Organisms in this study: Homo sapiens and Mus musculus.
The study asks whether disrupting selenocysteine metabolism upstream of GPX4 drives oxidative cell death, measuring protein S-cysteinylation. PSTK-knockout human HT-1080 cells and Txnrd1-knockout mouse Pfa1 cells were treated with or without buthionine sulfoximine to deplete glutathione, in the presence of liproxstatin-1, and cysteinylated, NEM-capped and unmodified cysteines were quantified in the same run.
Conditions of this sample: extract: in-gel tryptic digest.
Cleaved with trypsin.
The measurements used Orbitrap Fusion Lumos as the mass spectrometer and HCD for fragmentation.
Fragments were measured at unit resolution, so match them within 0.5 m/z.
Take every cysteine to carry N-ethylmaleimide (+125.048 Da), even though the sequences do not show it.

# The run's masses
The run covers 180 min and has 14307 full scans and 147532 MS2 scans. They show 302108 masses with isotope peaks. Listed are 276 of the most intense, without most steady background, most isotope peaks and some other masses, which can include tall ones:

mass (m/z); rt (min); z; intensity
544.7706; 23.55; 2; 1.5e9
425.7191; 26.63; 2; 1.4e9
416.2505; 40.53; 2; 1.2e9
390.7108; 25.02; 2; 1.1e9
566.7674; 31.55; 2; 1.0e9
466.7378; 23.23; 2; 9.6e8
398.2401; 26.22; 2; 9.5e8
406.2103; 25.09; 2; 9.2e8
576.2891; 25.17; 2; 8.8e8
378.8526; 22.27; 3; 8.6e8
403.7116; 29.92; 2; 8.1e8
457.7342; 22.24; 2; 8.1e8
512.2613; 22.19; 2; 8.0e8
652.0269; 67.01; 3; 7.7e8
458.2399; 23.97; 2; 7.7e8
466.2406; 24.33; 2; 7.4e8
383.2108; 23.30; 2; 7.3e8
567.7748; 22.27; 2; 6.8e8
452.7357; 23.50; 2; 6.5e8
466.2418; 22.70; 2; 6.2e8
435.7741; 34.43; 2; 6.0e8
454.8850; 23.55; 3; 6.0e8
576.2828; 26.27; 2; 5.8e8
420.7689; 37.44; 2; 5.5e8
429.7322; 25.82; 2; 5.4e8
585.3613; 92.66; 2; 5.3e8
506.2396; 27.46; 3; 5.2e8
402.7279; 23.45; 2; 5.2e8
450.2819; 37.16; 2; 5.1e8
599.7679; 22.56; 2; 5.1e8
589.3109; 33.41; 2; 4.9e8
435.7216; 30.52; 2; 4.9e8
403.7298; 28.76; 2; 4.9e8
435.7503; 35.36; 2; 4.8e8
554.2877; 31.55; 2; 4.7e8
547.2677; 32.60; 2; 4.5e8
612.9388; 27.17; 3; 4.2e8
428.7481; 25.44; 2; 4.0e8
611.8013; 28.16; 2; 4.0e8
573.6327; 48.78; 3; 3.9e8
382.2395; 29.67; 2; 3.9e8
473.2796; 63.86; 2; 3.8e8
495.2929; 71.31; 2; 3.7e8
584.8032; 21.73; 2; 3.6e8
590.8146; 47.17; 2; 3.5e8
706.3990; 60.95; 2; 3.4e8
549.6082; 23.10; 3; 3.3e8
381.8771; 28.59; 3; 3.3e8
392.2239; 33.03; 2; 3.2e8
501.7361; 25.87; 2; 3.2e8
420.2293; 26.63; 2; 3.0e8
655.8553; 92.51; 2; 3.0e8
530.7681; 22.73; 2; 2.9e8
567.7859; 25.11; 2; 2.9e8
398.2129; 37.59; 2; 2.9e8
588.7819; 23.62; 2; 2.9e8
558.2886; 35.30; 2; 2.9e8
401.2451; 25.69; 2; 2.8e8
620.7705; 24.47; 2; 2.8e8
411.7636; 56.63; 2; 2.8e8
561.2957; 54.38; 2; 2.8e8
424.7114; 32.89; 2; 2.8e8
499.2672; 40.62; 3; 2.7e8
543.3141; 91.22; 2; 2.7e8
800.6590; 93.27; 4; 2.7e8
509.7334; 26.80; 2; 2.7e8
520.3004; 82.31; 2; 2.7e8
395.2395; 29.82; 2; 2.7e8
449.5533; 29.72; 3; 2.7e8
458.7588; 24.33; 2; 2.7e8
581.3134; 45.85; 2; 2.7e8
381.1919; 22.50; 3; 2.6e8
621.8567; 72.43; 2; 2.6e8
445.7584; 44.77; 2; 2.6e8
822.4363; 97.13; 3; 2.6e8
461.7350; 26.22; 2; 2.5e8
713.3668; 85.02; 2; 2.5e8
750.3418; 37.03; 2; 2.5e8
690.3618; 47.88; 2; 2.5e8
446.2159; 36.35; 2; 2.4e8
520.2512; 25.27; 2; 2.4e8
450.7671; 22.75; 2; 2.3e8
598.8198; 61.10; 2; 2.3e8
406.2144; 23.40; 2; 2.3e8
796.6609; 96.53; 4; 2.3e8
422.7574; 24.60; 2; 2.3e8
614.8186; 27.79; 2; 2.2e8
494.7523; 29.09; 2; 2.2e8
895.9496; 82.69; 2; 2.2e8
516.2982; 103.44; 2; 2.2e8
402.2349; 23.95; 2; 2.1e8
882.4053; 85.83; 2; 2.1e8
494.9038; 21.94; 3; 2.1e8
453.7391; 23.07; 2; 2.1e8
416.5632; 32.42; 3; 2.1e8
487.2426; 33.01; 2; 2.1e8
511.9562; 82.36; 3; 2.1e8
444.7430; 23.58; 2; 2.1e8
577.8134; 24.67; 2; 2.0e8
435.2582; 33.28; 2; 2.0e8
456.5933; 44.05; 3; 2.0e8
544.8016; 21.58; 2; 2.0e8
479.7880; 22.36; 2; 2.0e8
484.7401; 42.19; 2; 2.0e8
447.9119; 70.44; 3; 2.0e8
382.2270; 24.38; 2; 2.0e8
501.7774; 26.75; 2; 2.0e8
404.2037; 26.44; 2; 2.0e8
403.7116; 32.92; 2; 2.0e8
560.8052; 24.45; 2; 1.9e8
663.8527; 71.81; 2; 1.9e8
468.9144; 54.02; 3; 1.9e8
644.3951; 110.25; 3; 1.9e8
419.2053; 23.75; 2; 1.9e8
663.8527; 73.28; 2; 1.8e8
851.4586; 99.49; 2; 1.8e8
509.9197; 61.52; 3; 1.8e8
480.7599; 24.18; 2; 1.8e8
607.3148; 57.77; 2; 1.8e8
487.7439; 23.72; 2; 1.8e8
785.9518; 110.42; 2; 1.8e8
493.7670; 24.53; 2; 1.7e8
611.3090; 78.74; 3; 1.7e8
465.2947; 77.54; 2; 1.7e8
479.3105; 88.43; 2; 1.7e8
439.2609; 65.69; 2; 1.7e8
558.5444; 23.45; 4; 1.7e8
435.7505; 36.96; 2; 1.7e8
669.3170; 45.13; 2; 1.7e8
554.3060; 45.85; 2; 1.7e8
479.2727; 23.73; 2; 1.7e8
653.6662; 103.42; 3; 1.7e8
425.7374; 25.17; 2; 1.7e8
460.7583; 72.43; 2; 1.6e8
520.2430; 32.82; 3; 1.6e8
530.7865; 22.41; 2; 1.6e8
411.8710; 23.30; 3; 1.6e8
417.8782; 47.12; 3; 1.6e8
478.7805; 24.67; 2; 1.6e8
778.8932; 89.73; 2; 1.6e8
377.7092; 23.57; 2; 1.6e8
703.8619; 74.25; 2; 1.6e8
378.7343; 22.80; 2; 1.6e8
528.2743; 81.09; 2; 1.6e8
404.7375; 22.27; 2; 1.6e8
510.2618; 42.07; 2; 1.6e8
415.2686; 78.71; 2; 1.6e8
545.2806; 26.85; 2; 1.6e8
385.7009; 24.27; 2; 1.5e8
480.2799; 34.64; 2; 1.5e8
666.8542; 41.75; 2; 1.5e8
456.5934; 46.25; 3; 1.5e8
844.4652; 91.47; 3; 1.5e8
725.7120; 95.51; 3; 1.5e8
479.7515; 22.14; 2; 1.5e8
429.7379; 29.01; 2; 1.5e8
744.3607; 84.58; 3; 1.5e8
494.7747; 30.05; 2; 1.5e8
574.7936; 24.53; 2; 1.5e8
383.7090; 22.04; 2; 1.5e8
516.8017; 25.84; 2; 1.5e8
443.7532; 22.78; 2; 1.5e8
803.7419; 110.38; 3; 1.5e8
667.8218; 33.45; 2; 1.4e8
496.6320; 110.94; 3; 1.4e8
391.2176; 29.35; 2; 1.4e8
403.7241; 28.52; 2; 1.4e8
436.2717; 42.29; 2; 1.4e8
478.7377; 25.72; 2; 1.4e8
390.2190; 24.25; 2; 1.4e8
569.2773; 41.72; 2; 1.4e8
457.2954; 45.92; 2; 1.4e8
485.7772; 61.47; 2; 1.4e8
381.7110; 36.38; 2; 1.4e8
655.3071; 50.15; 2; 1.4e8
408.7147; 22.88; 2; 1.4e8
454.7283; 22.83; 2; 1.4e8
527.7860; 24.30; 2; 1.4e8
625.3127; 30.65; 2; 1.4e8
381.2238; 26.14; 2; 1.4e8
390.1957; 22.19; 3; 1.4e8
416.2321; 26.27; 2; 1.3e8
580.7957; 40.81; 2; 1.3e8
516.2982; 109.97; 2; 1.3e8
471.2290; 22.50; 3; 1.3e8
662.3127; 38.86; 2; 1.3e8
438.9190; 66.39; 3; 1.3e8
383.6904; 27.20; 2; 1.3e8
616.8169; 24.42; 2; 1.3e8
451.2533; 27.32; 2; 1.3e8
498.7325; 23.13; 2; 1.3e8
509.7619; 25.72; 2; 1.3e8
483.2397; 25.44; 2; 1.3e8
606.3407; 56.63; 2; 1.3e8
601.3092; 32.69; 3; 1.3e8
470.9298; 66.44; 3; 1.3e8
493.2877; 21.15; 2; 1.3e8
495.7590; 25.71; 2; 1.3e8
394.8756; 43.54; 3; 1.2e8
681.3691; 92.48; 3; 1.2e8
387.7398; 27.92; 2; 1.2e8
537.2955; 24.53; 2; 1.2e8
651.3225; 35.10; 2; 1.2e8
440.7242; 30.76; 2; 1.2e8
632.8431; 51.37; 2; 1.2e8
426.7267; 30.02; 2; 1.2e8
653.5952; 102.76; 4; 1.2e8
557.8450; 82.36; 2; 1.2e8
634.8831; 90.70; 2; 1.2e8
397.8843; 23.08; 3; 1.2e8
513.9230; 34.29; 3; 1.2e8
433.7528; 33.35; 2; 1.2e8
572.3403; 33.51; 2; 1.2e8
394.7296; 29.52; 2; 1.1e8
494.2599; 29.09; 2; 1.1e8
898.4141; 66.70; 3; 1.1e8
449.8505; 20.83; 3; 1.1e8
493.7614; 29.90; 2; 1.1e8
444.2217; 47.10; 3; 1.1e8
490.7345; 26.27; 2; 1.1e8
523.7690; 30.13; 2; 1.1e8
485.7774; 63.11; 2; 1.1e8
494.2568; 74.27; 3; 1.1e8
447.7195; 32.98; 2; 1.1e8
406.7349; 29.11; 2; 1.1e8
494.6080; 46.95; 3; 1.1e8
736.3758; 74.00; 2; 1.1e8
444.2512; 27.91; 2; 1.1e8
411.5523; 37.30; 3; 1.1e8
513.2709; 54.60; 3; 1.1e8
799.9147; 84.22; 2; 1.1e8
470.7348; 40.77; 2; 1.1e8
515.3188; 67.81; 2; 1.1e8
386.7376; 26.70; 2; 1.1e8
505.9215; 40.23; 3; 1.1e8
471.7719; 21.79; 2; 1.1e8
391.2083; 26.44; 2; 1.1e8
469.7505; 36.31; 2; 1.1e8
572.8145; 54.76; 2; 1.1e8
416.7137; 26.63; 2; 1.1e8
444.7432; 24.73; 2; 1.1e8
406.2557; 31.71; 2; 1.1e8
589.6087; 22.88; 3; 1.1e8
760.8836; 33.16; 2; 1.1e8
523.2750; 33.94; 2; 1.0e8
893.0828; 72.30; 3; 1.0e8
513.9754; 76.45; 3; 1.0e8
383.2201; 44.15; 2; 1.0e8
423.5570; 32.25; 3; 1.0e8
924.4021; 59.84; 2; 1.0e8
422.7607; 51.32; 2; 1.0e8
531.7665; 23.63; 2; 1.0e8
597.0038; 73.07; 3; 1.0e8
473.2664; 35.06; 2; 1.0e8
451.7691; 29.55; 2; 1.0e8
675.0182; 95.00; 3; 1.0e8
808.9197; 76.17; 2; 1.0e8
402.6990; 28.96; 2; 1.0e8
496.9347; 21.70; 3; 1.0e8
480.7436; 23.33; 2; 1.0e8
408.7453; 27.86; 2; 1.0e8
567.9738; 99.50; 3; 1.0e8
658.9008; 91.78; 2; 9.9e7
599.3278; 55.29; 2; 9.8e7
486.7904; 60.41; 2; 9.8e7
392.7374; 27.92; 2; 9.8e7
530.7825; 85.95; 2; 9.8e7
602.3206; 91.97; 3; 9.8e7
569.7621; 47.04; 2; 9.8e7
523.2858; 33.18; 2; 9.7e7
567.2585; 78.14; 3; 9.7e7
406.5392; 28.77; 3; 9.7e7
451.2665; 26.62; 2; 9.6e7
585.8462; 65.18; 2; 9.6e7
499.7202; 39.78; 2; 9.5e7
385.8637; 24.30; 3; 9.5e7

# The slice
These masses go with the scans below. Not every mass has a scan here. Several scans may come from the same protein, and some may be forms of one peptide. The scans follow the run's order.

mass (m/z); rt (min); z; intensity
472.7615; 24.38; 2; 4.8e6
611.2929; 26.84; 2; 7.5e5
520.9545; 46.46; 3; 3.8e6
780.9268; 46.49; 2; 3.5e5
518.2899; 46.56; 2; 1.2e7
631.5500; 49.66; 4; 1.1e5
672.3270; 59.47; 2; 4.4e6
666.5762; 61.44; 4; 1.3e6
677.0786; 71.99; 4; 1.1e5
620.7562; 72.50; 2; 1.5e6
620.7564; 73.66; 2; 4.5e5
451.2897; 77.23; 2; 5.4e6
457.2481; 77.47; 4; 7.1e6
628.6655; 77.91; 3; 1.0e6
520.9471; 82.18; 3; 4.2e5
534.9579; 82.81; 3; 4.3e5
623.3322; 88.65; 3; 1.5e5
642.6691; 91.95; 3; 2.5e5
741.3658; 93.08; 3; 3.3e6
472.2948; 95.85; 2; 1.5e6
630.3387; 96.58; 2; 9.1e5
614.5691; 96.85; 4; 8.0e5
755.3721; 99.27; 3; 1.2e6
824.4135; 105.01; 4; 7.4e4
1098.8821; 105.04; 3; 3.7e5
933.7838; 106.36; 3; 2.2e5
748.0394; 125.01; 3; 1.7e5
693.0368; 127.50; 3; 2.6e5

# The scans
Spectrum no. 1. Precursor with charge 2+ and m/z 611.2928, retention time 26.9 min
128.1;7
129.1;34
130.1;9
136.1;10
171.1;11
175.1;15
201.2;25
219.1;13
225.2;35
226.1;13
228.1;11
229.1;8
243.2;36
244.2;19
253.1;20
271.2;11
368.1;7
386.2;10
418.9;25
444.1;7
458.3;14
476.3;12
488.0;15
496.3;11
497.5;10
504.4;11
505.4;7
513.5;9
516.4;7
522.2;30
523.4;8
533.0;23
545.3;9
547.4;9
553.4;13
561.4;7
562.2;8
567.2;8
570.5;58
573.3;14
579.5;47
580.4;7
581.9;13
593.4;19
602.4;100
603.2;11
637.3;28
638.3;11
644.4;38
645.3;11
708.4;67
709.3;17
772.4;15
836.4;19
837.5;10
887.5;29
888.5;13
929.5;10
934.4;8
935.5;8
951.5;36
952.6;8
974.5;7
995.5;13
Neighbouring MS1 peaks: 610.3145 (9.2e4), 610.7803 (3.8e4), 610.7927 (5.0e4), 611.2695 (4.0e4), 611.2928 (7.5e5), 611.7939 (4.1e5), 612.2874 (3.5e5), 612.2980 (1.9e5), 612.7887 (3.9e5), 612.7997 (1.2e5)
Ion assignments: 175.1: y1 | 243.2: a2 | 253.1: b2-H2O | 271.2: b2 or y2-NH3 | 368.1: b3-H2O | 386.2: b3 | 418.9: y7(2+) | 476.3: y8(2+) | 496.3: b4-H2O | 522.2: y4 | 523.4: y4 M+1 | 533.0: y9(2+) | 567.2: b5-H2O | 602.4: parent-H2O(2+) | 637.3: y5 | 638.3: y5 M+1 | 708.4: y6 | 709.3: y6 M+1 | 836.4: y7 | 837.5: y7 M+1 | 934.4: b8 | 951.5: y8 | 952.6: y8 M+1
Putative peptide: (+42.01)-DLDKADSM(+15.99)IR (possible, 50%)

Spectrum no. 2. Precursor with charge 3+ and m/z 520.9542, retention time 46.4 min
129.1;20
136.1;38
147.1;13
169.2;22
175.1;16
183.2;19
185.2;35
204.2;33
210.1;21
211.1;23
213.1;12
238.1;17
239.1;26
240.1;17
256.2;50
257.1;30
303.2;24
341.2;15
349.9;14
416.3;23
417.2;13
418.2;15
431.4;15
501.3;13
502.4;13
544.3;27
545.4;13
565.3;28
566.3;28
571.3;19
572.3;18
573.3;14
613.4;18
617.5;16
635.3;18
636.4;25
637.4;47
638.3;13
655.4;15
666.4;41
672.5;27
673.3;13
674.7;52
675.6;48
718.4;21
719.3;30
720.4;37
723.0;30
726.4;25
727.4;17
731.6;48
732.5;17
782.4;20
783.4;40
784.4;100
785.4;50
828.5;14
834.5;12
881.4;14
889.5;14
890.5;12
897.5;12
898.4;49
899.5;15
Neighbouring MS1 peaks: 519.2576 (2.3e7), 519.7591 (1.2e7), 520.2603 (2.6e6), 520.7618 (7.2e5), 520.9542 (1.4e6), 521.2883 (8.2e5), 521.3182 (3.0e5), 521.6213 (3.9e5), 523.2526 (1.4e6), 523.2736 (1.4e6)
Ion assignments: 136.1: immonium Y | 175.1: y1 | 185.2: a2 | 213.1: b2 | 303.2: y2 | 416.3: y3 | 418.2: y6(2+) | 544.3: y4 | 545.4: y4 M+1 | 613.4: b5 | 617.5: y9(2+) | 655.4: y5-NH3 | 672.5: y5 | 673.3: y5 M+1 | 674.7: y10(2+) | 726.4: b6 | 731.6: y11(2+) | 889.5: b7
Putative peptide: VIDRELYQQLQR (confident, 99%)

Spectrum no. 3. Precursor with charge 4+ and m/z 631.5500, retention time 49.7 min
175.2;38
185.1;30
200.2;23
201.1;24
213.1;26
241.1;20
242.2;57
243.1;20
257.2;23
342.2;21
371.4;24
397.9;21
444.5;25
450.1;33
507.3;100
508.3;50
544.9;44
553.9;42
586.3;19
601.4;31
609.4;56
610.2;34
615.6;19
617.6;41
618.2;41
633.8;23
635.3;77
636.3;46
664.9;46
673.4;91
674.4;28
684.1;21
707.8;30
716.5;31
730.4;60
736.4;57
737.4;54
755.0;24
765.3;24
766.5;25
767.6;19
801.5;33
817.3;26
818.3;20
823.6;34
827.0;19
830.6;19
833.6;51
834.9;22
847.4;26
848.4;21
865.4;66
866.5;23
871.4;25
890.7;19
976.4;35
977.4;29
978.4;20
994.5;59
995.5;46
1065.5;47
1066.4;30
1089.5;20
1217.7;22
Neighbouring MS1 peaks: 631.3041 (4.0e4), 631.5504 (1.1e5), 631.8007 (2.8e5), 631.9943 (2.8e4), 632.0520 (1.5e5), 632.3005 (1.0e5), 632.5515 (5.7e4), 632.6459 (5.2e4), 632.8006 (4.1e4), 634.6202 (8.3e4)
Ion assignments: 175.2: y1 | 242.2: b2 | 371.4: b3 | 507.3: y4 | 609.4: b10(2+) | 635.3: y5 | 673.4: b11(2+) | 736.4: y6 | 765.3: b13(2+) | 827.0: y14(2+) | 847.4: y7-H2O | 865.4: y7 | 866.5: y7 M+1 | 871.4: b7 | 994.5: y8 | 995.5: y8 M+1 | 1065.5: y9 | 1066.4: y9 M+1 | 1089.5: b9 | 1217.7: b10
Putative peptide: LQEDKEQM(+15.99)AQQLAEETQGFQR (confident, 99%)

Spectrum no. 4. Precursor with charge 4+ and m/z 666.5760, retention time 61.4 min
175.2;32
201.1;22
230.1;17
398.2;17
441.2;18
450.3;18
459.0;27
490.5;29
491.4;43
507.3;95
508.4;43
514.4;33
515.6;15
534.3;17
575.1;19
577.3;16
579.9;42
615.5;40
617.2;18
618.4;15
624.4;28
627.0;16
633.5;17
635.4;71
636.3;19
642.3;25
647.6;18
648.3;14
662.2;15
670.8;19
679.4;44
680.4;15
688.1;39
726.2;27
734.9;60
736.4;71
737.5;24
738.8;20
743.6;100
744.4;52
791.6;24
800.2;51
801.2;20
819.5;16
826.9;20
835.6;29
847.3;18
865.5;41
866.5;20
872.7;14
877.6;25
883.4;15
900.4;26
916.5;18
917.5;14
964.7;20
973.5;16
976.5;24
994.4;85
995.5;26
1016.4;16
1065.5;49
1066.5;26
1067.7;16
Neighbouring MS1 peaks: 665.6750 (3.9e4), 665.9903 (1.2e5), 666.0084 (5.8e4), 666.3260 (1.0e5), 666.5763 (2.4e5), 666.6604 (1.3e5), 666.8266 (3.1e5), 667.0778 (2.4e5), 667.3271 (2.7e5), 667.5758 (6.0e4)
Against scan 3, this peptide measures about 140.10 Da heavier. Shared peaks include scan 3's y1, y4, y5, y6, y7, y8 and y9. Moved by the same mass, divided by the ion's charge: that scan's b10(2+) to 679.4 (b11(2+) here), b11(2+) to 743.6 (b12(2+) here), b13(2+) to 835.6 (b14(2+) here).
Ion assignments: 175.2: y1 | 398.2: b3 | 450.3: y3 | 507.3: y4 | 508.4: y4 M+1 | 514.4: b8(2+) | 579.9: b9(2+) | 615.5: b10(2+) | 624.4: b5-H2O | 635.4: y5 | 636.3: y5 M+1 | 642.3: b5 | 662.2: parent-H2O(4+) | 679.4: b11(2+) | 736.4: y6 | 737.5: y6 M+1 | 743.6: b12(2+) | 800.2: b13(2+) | 835.6: b14(2+) | 865.5: y7 | 866.5: y7 M+1 | 964.7: b16(2+) | 976.5: y8-H2O | 994.4: y8 | 995.5: y8 M+1 | 1065.5: y9 | 1066.5: y9 M+1
Putative peptide: RLQEDKEQMAQQLAEETQGFQR (confident, 99%)

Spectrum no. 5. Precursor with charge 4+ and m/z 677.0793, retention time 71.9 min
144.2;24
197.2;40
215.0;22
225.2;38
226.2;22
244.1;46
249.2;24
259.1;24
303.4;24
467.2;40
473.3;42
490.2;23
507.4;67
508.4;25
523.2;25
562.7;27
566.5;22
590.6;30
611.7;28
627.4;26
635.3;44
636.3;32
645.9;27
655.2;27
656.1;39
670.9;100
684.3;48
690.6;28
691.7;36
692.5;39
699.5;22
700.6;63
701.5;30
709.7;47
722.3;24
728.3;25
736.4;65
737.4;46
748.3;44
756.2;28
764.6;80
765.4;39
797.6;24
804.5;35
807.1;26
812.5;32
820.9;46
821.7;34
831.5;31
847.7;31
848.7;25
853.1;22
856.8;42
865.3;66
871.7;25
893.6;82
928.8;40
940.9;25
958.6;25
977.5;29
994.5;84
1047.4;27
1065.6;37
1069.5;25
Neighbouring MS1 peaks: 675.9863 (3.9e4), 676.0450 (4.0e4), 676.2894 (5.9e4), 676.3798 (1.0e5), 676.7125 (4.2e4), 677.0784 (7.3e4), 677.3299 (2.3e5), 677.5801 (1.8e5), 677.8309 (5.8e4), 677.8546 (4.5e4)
Relative to scan 4, this peptide measures about 42.01 Da heavier. Recurring here: that scan's y4, y5, y6, y7, y8 and y9. Moved by the same mass, divided by the ion's charge: scan 4's b5 to 684.3, b11(2+) to 700.6, b12(2+) to 764.6, b13(2+) to 820.9, b14(2+) to 856.8.
Ion assignments: 507.4: y4 | 508.4: y4 M+1 | 635.3: y5 | 684.3: b5 | 700.6: b11(2+) | 736.4: y6 | 756.2: y19(3+) or b12-NH3(2+) | 764.6: b12(2+) | 812.5: b6 | 820.9: b13(2+) | 856.8: b14(2+) | 865.3: y7 | 994.5: y8 | 1047.4: y9-H2O | 1065.6: y9 | 1069.5: b8
Putative peptide: (+42.01)-RLQEDKEQMAQQLAEETQGFQR (likely, 70%)

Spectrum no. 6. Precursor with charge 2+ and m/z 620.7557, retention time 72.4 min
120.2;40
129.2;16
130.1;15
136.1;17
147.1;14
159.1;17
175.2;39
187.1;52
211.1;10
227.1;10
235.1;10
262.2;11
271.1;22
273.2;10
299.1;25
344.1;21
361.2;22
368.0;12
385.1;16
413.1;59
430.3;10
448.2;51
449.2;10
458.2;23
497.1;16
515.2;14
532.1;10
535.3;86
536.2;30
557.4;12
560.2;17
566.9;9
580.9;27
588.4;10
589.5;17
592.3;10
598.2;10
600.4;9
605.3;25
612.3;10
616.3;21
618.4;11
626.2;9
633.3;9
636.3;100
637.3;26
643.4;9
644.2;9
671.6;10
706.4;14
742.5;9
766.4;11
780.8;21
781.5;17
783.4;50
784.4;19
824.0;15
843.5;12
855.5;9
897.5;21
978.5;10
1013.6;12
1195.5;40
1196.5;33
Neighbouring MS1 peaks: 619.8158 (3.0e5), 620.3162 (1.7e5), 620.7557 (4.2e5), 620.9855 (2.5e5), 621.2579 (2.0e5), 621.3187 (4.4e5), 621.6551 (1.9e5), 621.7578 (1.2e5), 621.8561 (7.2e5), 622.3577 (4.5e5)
Ion assignments: 120.2: immonium F | 159.1: immonium W | 175.2: y1 | 344.1: b2 | 361.2: y2 | 430.3: a3 or y3-H2O | 448.2: y3 | 449.2: y3 M+1 | 458.2: b3 | 535.3: y4 | 536.2: y4 M+1 | 605.3: b4 | 636.3: y5 | 637.3: y5 M+1 | 706.4: b5 | 766.4: y6-NH3 | 783.4: y6 | 784.4: y6 M+1 | 897.5: y7
Putative peptide: CDNFTSSWR (confident, 99%)

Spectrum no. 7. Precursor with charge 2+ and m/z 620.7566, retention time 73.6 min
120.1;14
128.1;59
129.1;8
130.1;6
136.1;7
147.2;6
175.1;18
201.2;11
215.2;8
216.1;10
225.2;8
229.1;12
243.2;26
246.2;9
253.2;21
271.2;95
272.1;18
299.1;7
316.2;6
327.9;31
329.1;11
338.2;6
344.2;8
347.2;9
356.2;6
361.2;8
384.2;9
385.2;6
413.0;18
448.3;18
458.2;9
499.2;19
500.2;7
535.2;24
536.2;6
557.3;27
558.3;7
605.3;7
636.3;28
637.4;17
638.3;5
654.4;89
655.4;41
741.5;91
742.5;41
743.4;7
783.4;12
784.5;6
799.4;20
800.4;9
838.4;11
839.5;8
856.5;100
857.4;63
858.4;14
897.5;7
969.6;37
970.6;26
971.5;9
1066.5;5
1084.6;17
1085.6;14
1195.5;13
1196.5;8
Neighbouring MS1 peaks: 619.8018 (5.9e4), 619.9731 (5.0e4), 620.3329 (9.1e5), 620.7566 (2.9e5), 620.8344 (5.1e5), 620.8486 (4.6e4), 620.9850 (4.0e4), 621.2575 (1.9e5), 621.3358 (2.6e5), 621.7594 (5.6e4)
Same precursor as scan 6. Shared peaks include that scan's b4, y1, y2, y3, y4, y5, y6 and y7.
Ion assignments: 120.1: immonium F | 175.1: y1 | 201.2: a1 | 316.2: a2 | 361.2: y2 | 448.3: y3 | 458.2: b3 | 535.2: y4 | 536.2: y4 M+1 | 605.3: b4 | 636.3: y5 | 783.4: y6 | 784.5: y6 M+1 | 897.5: y7 | 1066.5: b8
Putative peptide: CDNFTSSWR (probable, 90%)

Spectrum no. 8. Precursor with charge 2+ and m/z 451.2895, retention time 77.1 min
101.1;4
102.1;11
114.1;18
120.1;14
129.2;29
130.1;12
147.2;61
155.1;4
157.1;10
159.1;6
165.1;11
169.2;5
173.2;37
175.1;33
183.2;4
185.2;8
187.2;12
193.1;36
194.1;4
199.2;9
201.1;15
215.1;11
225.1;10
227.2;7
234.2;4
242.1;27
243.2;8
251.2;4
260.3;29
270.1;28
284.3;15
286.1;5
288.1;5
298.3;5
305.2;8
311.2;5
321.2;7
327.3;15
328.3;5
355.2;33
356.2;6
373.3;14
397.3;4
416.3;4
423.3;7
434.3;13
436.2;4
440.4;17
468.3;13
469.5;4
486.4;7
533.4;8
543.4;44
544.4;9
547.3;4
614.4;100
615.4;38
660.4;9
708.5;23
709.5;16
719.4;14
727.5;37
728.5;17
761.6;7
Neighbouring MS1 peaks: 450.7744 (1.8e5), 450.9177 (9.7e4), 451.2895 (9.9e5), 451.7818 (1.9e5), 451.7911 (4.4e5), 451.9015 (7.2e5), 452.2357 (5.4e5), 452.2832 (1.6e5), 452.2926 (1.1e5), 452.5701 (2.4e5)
Ion assignments: 129.2: y1-H2O | 147.2: y1 or a2 | 157.1: b2-H2O | 175.1: b2 | 242.1: y2-H2O | 260.3: y2 | 270.1: b3-H2O | 288.1: b3 | 355.2: y3-H2O | 373.3: y3 | 416.3: b5 | 486.4: y4 | 543.4: y5 | 544.4: y5 M+1 | 614.4: y6 | 615.4: y6 M+1 | 727.5: y7 | 728.5: y7 M+1
Putative peptide: SSIAGLLLK (confident, 99%)

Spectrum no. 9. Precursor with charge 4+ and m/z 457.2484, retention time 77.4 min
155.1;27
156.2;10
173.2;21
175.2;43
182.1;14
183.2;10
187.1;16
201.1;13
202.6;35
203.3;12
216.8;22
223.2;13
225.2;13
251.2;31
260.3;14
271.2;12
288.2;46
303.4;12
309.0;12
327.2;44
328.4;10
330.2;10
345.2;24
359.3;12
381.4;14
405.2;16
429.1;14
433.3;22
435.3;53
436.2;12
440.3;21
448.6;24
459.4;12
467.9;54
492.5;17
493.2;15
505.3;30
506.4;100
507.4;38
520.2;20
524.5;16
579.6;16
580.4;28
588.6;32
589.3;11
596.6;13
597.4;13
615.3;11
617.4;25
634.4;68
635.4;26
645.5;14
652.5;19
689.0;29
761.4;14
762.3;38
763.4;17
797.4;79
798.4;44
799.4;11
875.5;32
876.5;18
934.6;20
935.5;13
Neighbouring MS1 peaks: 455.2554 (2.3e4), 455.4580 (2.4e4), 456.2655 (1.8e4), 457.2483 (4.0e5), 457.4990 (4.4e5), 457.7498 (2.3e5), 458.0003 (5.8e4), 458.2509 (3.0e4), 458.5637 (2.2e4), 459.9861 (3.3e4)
Ion assignments: 175.2: y1 | 182.1: b2-H2O | 271.2: y2-NH3 | 288.2: y2 | 381.4: b7-H2O(2+) | 433.3: b4-NH3 | 435.3: y3 | 436.2: y3 M+1 | 467.9: y7(2+) | 506.4: y4 | 507.4: y4 M+1 | 520.2: b5-NH3 | 524.5: y8(2+) | 617.4: y5-NH3 | 634.4: y5 | 635.4: y5 M+1 | 645.5: y10(2+) | 689.0: y11(2+) | 797.4: y6 | 798.4: y6 M+1 | 934.6: y7 | 935.5: y7 M+1
Putative peptide: QALHSLELHYQAFLR (confident, 99%)

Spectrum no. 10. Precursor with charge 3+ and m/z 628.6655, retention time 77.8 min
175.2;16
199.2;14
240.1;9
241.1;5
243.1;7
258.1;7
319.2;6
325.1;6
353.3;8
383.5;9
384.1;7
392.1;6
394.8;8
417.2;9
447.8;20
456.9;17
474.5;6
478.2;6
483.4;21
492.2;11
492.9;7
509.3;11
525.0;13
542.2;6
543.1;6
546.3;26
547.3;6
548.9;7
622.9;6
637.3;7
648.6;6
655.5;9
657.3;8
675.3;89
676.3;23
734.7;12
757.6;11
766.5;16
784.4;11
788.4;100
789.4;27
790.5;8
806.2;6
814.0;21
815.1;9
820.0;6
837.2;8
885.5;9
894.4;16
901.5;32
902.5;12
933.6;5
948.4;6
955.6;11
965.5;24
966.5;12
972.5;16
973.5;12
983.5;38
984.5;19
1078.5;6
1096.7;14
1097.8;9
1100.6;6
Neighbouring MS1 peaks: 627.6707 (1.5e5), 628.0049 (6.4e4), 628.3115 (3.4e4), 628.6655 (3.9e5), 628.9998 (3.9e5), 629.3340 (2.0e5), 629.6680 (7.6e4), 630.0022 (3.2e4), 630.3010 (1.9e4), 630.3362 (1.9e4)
Ion assignments: 175.2: y1 | 240.1: b2-H2O | 258.1: b2 | 353.3: b3-H2O | 394.8: y6(2+) | 417.2: y3 | 447.8: b7-H2O(2+) | 456.9: b7(2+) | 483.4: b8-H2O(2+) | 492.2: b8(2+) | 509.3: b4-H2O | 546.3: y4 | 547.3: y4 M+1 | 548.9: b9(2+) | 637.3: b5-H2O | 655.5: b5 | 657.3: y5-H2O | 675.3: y5 | 676.3: y5 M+1 | 734.7: b12(2+) | 757.6: y12(2+) | 766.5: b6-H2O | 784.4: b6 | 788.4: y6 | 789.4: y6 M+1 | 814.0: y13(2+) | 901.5: y7 | 902.5: y7 M+1 | 965.5: b8-H2O | 966.5: b8-H2O M+1 | 972.5: y8 | 973.5: y8 M+1 | 983.5: b8 | 984.5: b8 M+1 | 1078.5: b9-H2O | 1096.7: b9 | 1097.8: b9 M+1 | 1100.6: y9
Putative peptide: EQLRQEQALLEEIER (confident, 99%)

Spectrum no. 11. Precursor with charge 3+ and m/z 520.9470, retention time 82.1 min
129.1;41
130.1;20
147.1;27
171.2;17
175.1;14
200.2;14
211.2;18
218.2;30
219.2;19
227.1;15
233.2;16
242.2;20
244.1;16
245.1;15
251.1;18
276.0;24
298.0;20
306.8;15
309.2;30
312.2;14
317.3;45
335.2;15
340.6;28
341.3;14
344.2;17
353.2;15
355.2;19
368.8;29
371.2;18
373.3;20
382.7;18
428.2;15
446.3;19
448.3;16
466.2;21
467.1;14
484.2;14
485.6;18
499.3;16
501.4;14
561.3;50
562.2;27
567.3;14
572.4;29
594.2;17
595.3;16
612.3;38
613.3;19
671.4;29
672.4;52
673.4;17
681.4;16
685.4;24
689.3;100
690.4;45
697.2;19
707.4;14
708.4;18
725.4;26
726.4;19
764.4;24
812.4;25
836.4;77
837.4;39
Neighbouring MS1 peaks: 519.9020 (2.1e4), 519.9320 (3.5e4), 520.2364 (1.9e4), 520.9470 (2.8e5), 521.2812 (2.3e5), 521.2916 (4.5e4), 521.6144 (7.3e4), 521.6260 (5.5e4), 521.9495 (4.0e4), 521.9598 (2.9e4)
Ion assignments: nothing assigned
Putative peptide: unassigned

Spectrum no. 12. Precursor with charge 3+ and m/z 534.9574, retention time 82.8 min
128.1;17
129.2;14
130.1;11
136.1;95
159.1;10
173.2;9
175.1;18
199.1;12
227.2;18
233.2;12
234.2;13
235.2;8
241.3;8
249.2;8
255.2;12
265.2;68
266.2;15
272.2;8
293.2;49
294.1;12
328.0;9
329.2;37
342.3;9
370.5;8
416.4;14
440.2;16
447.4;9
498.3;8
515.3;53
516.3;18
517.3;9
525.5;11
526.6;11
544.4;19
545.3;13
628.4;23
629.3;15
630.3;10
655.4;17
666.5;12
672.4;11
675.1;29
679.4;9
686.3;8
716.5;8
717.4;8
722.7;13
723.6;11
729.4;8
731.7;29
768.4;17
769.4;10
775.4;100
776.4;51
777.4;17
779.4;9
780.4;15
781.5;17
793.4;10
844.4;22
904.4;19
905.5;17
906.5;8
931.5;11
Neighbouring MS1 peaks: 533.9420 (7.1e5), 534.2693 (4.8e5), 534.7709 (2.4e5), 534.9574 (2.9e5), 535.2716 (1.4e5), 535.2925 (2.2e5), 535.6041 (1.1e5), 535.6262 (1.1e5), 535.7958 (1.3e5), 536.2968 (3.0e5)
Against scan 2, this peptide measures about 42.01 Da heavier. Recurring here: scan 2's y1, y3, y4, y5, y10(2+) and y11(2+). Moved by the same mass: scan 2's b2 to 255.2, b5 to 655.4, b6 to 768.4, b7 to 931.5.
Ion assignments: 136.1: immonium Y | 175.1: y1 | 227.2: a2 | 255.2: b2 | 342.3: a3 | 416.4: y3 | 498.3: a4 | 544.4: y4 | 655.4: b5 | 672.4: y5 | 675.1: y10(2+) | 731.7: y11(2+) | 768.4: b6 | 769.4: b6 M+1 | 931.5: b7
Putative peptide: (+42.01)-VIDRELYQQLQR (probable, 85%)

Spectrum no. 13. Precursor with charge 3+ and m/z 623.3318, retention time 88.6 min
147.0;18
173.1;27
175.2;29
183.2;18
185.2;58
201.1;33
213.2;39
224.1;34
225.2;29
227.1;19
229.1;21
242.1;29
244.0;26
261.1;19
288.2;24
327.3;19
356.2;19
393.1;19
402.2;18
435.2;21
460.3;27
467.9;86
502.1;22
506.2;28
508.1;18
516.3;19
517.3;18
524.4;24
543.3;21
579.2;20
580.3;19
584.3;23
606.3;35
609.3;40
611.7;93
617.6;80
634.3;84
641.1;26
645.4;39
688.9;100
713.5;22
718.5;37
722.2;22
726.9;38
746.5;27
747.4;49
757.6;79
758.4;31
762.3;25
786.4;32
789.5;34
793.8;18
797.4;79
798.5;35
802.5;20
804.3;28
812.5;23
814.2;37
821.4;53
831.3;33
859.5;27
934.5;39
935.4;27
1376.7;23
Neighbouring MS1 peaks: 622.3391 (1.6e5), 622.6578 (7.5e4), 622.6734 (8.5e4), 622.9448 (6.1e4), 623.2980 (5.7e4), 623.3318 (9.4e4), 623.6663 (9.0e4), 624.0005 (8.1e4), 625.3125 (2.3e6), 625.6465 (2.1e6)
Against scan 9, the neutral mass is about 42.01 Da heavier. Shared peaks include that scan's y2, y3, y4, y5, y6, y8(2+), y10(2+) and y11(2+).
Ion assignments: 175.2: y1 | 224.1: b2-H2O | 242.1: b2 | 288.2: y2 | 393.1: y9(3+) | 402.2: b7-H2O(2+) | 435.2: y3 | 467.9: b8(2+) or y7(2+) | 506.2: y4 | 524.4: y8(2+) | 579.2: b5 | 634.3: y5 | 645.4: y10(2+) | 688.9: y11(2+) | 757.6: y12(2+) | 797.4: y6 | 798.5: y6 M+1 | 814.2: y13(2+) | 821.4: b7 | 934.5: y7 or b8 | 1376.7: y11
Putative peptide: (+42.01)-QALHSLELHYQAFLR (possible, 55%)

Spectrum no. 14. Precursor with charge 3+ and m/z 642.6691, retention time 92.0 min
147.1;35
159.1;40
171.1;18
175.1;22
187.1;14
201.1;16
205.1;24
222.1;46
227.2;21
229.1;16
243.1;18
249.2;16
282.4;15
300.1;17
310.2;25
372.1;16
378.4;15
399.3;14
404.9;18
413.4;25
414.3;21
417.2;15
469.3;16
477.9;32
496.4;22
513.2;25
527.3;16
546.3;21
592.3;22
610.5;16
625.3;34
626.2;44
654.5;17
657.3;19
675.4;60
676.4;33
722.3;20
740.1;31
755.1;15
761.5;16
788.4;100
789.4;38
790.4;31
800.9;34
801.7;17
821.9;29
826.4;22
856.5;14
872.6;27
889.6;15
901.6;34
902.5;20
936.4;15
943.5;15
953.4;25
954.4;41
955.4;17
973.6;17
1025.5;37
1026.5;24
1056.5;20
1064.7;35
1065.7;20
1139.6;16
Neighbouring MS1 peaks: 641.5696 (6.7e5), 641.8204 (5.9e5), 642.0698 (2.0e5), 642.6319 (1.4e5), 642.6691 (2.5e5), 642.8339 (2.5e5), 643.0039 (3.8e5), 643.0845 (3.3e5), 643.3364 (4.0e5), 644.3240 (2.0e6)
Against scan 10, this peptide measures about 42.01 Da heavier. The peaks in common include scan 10's y1, y3, y4, y5, y6 and y7. Moved by the same mass, divided by the ion's charge: that scan's b2 to 300.1, b6 to 826.4, b7(2+) to 477.9, b8 to 1025.5, b8(2+) to 513.2.
Ion assignments: 175.1: y1 | 300.1: b2 | 417.2: y3 | 477.9: b7(2+) | 513.2: b8(2+) | 546.3: y4 | 626.2: b10(2+) | 657.3: y5-H2O | 675.4: y5 | 676.4: y5 M+1 | 788.4: y6 | 789.4: y6 M+1 | 826.4: b6 | 901.6: y7 | 902.5: y7 M+1 | 954.4: b7 | 955.4: b7 M+1 | 1025.5: b8 | 1026.5: b8 M+1
Putative peptide: (+42.01)-EQLRQEQALLEEIER (likely, 80%)

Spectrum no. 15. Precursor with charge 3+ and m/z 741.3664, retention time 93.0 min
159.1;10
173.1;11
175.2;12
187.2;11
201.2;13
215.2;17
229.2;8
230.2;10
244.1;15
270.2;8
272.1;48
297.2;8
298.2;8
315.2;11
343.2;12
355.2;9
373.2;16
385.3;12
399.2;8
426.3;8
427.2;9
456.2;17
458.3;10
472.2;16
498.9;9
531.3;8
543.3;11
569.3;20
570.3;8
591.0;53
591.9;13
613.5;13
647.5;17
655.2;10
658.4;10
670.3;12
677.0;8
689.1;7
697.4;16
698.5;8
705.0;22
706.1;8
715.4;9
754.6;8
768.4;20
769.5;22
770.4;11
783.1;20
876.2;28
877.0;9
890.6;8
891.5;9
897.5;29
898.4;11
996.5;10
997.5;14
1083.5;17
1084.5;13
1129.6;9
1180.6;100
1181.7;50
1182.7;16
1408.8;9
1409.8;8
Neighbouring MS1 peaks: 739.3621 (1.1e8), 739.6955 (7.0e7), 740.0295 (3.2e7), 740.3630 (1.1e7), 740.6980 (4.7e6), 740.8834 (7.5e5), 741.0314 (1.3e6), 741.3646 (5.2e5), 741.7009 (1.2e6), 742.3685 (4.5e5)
Ion assignments: 159.1: immonium W | 175.2: y1 | 187.2: a2 | 215.2: b2 | 244.1: a3 | 272.1: b3 | 315.2: a4 | 343.2: b4 | 399.2: y3 | 456.2: y4 | 472.2: b5 | 498.9: y9(2+) | 569.3: y5 | 591.0: y11(2+) | 647.5: y12(2+) | 658.4: b6 | 670.3: y19(3+) | 697.4: y6 | 698.5: y6 M+1 | 705.0: y13(2+) | 715.4: b7 | 768.4: y7 | 783.1: y15(2+) | 876.2: y16(2+) | 897.5: y8 | 898.4: y8 M+1 | 996.5: y9 | 1083.5: y10 | 1084.5: y10 M+1 | 1180.6: y11 | 1181.7: y11 M+1 | 1408.8: y13 | 1409.8: y13 M+1
Putative peptide: VDGAEWGVDLPSVEAQLGSHR (confident, 99%)

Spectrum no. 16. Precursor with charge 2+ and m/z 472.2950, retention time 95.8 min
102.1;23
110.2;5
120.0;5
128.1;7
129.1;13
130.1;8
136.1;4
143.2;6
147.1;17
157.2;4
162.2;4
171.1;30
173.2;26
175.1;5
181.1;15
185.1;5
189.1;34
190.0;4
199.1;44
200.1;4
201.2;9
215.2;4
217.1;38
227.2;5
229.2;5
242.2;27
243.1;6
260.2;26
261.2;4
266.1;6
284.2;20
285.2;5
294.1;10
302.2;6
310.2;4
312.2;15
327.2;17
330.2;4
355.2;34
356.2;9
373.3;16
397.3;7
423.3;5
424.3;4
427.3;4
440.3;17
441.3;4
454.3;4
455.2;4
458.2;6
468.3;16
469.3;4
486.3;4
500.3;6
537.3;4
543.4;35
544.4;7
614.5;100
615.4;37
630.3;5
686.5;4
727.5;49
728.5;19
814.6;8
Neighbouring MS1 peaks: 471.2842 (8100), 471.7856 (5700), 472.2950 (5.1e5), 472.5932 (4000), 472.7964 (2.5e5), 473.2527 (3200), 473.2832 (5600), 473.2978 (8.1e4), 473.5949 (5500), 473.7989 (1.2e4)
Relative to scan 8, this peptide measures about 42.01 Da heavier. The peaks in common include scan 8's y2, y3, y4, y5, y6 and y7. Shifted by that mass: scan 8's b2 to 217.1, b3 to 330.2, b5 to 458.2.
Ion assignments: 102.1: a1 | 129.1: y1-H2O | 147.1: y1 | 189.1: a2 | 199.1: b2-H2O | 217.1: b2 | 242.2: y2-H2O | 260.2: y2 | 302.2: a3 | 312.2: b3-H2O | 330.2: b3 | 355.2: y3-H2O | 373.3: y3 | 440.3: b5-H2O | 441.3: b5-H2O M+1 | 458.2: b5 | 486.3: y4 | 543.4: y5 | 544.4: y5 M+1 | 614.5: y6 | 615.4: y6 M+1 | 727.5: y7 | 728.5: y7 M+1 | 814.6: y8
Putative peptide: (+42.01)-SSIAGLLLK (probable, 90%)

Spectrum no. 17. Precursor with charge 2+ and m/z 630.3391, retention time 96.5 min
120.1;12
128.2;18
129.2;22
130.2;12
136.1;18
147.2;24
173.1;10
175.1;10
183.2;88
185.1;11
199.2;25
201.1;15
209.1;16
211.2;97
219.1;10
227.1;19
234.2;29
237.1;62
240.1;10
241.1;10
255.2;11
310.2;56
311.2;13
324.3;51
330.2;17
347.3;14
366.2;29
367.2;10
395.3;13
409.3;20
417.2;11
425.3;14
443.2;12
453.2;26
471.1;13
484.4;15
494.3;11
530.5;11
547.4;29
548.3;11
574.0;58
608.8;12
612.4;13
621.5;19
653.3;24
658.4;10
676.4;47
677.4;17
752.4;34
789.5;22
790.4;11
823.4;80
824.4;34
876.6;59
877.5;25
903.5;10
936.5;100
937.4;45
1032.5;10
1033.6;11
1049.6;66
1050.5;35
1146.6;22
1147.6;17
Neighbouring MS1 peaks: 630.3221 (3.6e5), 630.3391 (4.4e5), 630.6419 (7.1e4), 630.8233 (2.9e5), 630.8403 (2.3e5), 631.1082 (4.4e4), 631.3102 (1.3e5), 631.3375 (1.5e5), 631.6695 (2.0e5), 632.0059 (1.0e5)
Ion assignments: 129.2: y1-H2O | 136.1: immonium Y | 147.2: y1 | 183.2: a2 | 211.2: b2 | 310.2: y2 | 324.3: b3 | 409.3: a4 | 425.3: y3 | 574.0: y9(2+) | 621.5: parent-H2O(2+) | 653.3: y4 | 752.4: y5 | 823.4: y6 | 824.4: y6 M+1 | 936.5: y7 | 937.4: y7 M+1 | 1049.6: y8 | 1050.5: y8 M+1 | 1146.6: y9 | 1147.6: y9 M+1
Putative peptide: LPLLAVCDYK (confident, 99%)

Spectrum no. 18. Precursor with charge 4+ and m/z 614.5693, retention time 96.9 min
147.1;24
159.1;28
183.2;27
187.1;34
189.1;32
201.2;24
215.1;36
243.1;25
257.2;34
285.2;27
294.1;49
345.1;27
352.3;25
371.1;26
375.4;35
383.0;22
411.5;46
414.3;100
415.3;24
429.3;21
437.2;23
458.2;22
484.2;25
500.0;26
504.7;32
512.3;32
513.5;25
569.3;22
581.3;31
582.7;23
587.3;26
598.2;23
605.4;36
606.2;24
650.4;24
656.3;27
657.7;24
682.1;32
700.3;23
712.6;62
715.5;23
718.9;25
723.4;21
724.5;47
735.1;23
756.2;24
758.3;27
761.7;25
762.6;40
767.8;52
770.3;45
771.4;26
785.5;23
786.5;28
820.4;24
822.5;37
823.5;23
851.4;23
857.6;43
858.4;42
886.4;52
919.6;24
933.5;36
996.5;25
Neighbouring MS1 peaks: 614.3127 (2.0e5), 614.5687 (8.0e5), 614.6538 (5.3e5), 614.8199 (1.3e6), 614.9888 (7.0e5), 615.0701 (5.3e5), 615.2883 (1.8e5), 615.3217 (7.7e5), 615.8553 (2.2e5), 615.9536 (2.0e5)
Ion assignments: 147.1: y1 | 159.1: immonium W | 257.2: a2 | 285.2: b2 | 294.1: y2 | 375.4: b6(2+) | 484.2: b4 | 512.3: y8(2+) | 605.4: y9(2+) | 712.6: y11(2+) | 724.5: y18(3+) | 758.3: y6 | 767.8: y19(3+) | 785.5: b13(2+) | 820.4: b7 | 886.4: y7 | 933.5: b8
Putative peptide: (+42.01)-LEAQHQALVTLWHQLHVDM(+15.99)K (likely, 80%)

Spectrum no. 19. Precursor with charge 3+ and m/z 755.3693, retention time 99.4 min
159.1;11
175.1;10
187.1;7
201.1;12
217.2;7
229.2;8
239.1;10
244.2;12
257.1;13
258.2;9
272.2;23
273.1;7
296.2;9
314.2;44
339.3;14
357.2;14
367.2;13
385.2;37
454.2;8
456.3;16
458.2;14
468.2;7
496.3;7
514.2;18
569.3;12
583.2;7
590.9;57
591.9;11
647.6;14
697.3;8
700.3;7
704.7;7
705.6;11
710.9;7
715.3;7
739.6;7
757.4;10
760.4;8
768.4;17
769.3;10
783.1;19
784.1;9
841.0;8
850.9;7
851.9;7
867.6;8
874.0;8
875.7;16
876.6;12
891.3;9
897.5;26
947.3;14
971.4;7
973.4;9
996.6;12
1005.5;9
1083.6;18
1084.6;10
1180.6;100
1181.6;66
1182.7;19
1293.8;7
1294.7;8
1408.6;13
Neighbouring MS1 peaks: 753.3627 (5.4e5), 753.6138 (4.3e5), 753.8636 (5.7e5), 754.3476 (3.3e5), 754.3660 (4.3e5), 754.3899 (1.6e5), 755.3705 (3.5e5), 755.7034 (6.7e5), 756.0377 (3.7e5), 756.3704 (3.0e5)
Against scan 15, this peptide measures about 42.01 Da heavier. Shared peaks include that scan's y8, y9, y10, y11, y11(2+), y12(2+), y13 and y15(2+). Shifted by that mass: that scan's b2 to 257.1, b3 to 314.2, b4 to 385.2, b5 to 514.2, b6 to 700.3.
Ion assignments: 159.1: immonium W | 175.1: y1 | 229.2: a2 | 239.1: b2-H2O | 257.1: b2 | 296.2: b3-H2O | 314.2: b3 | 357.2: a4 | 367.2: b4-H2O | 385.2: b4 | 456.3: y4 | 496.3: b5-H2O | 514.2: b5 | 569.3: y5 | 590.9: y11(2+) | 647.6: y12(2+) | 697.3: y6 | 700.3: b6 | 757.4: b7 | 768.4: y7 | 769.3: y7 M+1 | 783.1: y15(2+) | 897.5: y8 | 971.4: b9 | 996.6: y9 | 1083.6: y10 | 1180.6: y11 | 1293.8: y12 | 1408.6: y13
Putative peptide: (+42.01)-VDGAEWGVDLPSVEAQLGSHR (probable, 85%)

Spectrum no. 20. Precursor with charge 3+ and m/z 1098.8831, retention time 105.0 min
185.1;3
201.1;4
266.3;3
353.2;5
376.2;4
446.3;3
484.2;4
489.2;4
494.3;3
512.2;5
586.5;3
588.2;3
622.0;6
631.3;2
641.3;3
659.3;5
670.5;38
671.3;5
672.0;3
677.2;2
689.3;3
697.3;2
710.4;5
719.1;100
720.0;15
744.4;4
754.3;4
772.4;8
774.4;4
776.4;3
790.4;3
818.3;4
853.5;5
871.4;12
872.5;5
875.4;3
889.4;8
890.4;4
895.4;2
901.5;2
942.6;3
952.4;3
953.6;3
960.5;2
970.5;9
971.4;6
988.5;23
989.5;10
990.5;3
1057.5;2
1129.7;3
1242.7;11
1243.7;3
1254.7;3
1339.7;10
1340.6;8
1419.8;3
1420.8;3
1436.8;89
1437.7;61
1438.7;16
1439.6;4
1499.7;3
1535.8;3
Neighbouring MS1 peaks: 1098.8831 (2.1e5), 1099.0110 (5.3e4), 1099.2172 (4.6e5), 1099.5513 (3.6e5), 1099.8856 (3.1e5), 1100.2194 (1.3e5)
Ion assignments: 185.1: a2 | 446.3: y4 | 622.0: y11(2+) | 670.5: y12(2+) | 719.1: y13(2+) | 774.4: y7 | 790.4: a9 | 818.3: b9 | 871.4: b10-H2O or b17-H2O(2+) | 889.4: b10 | 890.4: b10 M+1 | 960.5: a11 | 970.5: b11-H2O | 971.4: b11-H2O M+1 | 988.5: b11 | 989.5: b11 M+1 | 1057.5: a12 | 1242.7: y11 | 1339.7: y12 | 1340.6: y12 M+1 | 1436.8: y13 | 1437.7: y13 M+1 | 1499.7: b15 | 1535.8: y14
Putative peptide: VLSSSGSEAAVPSVCFLVPPPNQEAQEAVTR (probable, 90%)

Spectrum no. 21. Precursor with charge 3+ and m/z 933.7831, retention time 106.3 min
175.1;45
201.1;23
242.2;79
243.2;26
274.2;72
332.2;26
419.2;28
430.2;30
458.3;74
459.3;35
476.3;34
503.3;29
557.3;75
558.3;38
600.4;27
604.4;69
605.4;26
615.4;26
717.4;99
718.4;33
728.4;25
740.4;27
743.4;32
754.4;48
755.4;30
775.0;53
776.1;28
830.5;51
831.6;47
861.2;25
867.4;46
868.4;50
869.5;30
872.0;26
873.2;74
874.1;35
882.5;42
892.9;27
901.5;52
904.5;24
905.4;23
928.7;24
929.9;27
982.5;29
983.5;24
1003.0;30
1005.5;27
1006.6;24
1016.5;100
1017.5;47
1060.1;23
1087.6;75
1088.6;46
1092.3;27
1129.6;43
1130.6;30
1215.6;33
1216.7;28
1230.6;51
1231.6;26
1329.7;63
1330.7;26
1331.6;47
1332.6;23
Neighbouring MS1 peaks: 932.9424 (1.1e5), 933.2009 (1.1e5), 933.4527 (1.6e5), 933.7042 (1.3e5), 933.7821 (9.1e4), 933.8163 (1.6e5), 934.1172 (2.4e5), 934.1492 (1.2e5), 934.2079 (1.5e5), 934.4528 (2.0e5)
Ion assignments: 175.1: y1 | 242.2: b2 | 274.2: y2 | 476.3: y4 | 604.4: y5 | 605.4: y5 M+1 | 615.4: b10(2+) | 717.4: y6 | 718.4: y6 M+1 | 743.4: b7 | 830.5: y7 | 892.9: b15(2+) | 901.5: y8 | 1016.5: y9 | 1017.5: y9 M+1 | 1087.6: y10 | 1088.6: y10 M+1 | 1215.6: y11 | 1216.7: y11 M+1 | 1329.7: y12 | 1330.7: y12 M+1
Putative peptide: LQMEAGLCEEQLNQADALLQSDVR (confident, 99%)

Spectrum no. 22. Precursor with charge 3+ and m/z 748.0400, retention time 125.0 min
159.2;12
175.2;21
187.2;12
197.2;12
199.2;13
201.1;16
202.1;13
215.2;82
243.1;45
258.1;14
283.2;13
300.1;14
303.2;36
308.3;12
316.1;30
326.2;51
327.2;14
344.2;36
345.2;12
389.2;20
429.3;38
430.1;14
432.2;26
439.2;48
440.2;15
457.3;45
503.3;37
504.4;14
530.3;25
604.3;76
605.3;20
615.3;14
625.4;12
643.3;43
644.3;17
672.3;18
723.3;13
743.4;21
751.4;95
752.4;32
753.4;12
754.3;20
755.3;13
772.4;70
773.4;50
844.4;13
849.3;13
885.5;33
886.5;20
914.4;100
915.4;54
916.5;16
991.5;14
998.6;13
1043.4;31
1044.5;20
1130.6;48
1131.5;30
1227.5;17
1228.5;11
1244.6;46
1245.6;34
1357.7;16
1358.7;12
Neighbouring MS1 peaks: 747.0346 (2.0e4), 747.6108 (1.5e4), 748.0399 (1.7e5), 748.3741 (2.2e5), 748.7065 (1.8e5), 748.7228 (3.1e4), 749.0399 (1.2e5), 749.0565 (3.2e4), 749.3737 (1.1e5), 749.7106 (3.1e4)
Ion assignments: 159.2: immonium W | 175.2: y1 | 215.2: a2 | 243.1: b2 | 303.2: y2 | 316.1: a3 | 326.2: b3-H2O | 344.2: b3 | 432.2: y3 | 439.2: b4-H2O | 440.2: b4-H2O M+1 | 457.3: b4 | 503.3: y4 | 504.4: y4 M+1 | 604.3: y5 | 605.3: y5 M+1 | 625.4: b5-H2O | 643.3: b5 | 644.3: b5 M+1 | 751.4: y6 | 752.4: y6 M+1 | 754.3: b6-H2O | 772.4: b6 | 885.5: b7 | 886.5: b7 M+1 | 914.4: y7 | 915.4: y7 M+1 | 991.5: y16-H2O(2+) | 998.6: b8 | 1043.4: y8 | 1044.5: y8 M+1 | 1130.6: y9 | 1131.5: y9 M+1 | 1227.5: y10-NH3 | 1228.5: y10-NH3 M+1 | 1244.6: y10 | 1245.6: y10 M+1 | 1357.7: y11 | 1358.7: y11 M+1
Putative peptide: (+42.01)-TVTIWEIINSEYFTAEQR (probable, 85%)

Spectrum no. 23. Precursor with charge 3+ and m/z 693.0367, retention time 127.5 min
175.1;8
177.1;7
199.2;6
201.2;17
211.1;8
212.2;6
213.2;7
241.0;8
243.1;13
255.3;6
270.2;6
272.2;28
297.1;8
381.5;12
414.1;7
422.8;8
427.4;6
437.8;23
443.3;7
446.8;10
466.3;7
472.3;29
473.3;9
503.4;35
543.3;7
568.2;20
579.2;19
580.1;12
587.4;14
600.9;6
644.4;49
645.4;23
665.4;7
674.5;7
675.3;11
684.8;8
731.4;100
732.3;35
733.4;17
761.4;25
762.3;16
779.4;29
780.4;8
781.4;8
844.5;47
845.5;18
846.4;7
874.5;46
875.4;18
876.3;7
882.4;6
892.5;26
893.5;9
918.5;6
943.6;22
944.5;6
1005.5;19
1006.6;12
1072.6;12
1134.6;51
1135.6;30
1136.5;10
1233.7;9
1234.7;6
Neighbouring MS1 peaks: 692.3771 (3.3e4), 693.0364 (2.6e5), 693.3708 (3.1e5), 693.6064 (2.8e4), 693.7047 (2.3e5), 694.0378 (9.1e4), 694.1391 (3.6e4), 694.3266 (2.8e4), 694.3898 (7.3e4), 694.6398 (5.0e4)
Ion assignments: 175.1: y1 | 272.2: y2 | 422.8: y8(2+) | 446.8: b8(2+) | 466.3: b4 | 472.3: y4 or y9(2+) | 503.4: b9(2+) | 568.2: b10(2+) | 579.2: b5 | 587.4: y5 | 644.4: y6 | 645.4: y6 M+1 | 675.3: b6-NH3 | 731.4: y7 | 732.3: y7 M+1 | 761.4: b7-H2O | 762.3: b7-H2O M+1 | 779.4: b7 | 780.4: b7 M+1 | 844.5: y8 | 845.5: y8 M+1 | 874.5: b8-H2O | 875.4: b8-H2O M+1 | 892.5: b8 | 893.5: b8 M+1 | 943.6: y9 | 944.5: y9 M+1 | 1005.5: b9 | 1006.6: b9 M+1 | 1072.6: y10 | 1134.6: b10 | 1135.6: b10 M+1 | 1233.7: b11 | 1234.7: b11 M+1
Putative peptide: (+42.01)-DGHNLISLLEVLSGDSLPR (unlikely, 35%)

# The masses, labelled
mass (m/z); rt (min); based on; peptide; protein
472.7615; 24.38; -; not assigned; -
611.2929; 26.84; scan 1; (+42.01)-DLDKADSM(+15.99)IR (uncertain); PLEC, if the peptide is right
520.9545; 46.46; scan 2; VIDRELYQQLQR; PLEC
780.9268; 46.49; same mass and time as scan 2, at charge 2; VIDRELYQQLQR; PLEC
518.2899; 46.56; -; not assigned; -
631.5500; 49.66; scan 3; LQEDKEQM(+15.99)AQQLAEETQGFQR; PLEC
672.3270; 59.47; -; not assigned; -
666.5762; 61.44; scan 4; RLQEDKEQMAQQLAEETQGFQR; PLEC
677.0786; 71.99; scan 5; (+42.01)-RLQEDKEQMAQQLAEETQGFQR (uncertain); PLEC, if the peptide is right
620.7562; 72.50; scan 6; CDNFTSSWR; PLEC
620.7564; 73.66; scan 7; CDNFTSSWR; PLEC
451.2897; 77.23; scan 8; SSIAGLLLK; PLEC
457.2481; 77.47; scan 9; QALHSLELHYQAFLR; PLEC
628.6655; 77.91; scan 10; EQLRQEQALLEEIER; PLEC
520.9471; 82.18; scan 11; not assigned; -
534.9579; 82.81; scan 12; (+42.01)-VIDRELYQQLQR; PLEC
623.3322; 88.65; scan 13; (+42.01)-QALHSLELHYQAFLR (uncertain); PLEC, if the peptide is right
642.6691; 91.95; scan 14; (+42.01)-EQLRQEQALLEEIER (uncertain); PLEC, if the peptide is right
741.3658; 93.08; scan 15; VDGAEWGVDLPSVEAQLGSHR; PLEC
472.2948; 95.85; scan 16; (+42.01)-SSIAGLLLK; PLEC
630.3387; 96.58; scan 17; LPLLAVCDYK; PLEC
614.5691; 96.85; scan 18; (+42.01)-LEAQHQALVTLWHQLHVDM(+15.99)K (uncertain); PLEC, if the peptide is right
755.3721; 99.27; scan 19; (+42.01)-VDGAEWGVDLPSVEAQLGSHR; PLEC
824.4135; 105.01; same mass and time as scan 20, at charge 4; VLSSSGSEAAVPSVCFLVPPPNQEAQEAVTR; PLEC
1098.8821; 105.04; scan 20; VLSSSGSEAAVPSVCFLVPPPNQEAQEAVTR; PLEC
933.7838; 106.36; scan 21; LQMEAGLCEEQLNQADALLQSDVR; PLEC
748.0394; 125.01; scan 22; (+42.01)-TVTIWEIINSEYFTAEQR; PLEC
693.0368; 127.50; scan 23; (+42.01)-DGHNLISLLEVLSGDSLPR (only a guess); PLEC, if the peptide is right

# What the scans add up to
- Scans 2, 3, 4, 6, 7, 8, 9, 10, 12, 15, 16, 17, 19, 20, 21 and 22: 12 peptides of Plectin (PLEC, Q15149, Homo sapiens). These scans cover residues 317-325, 538-561, 676-696, 944-953, 978-1008, 1061-1075, 1383-1397, 2482-2503, 2833-2841, 3058-3075 and 3128-3139 of its 4684 residues. Scans 1, 5, 13, 14, 18 and 23 may belong here too.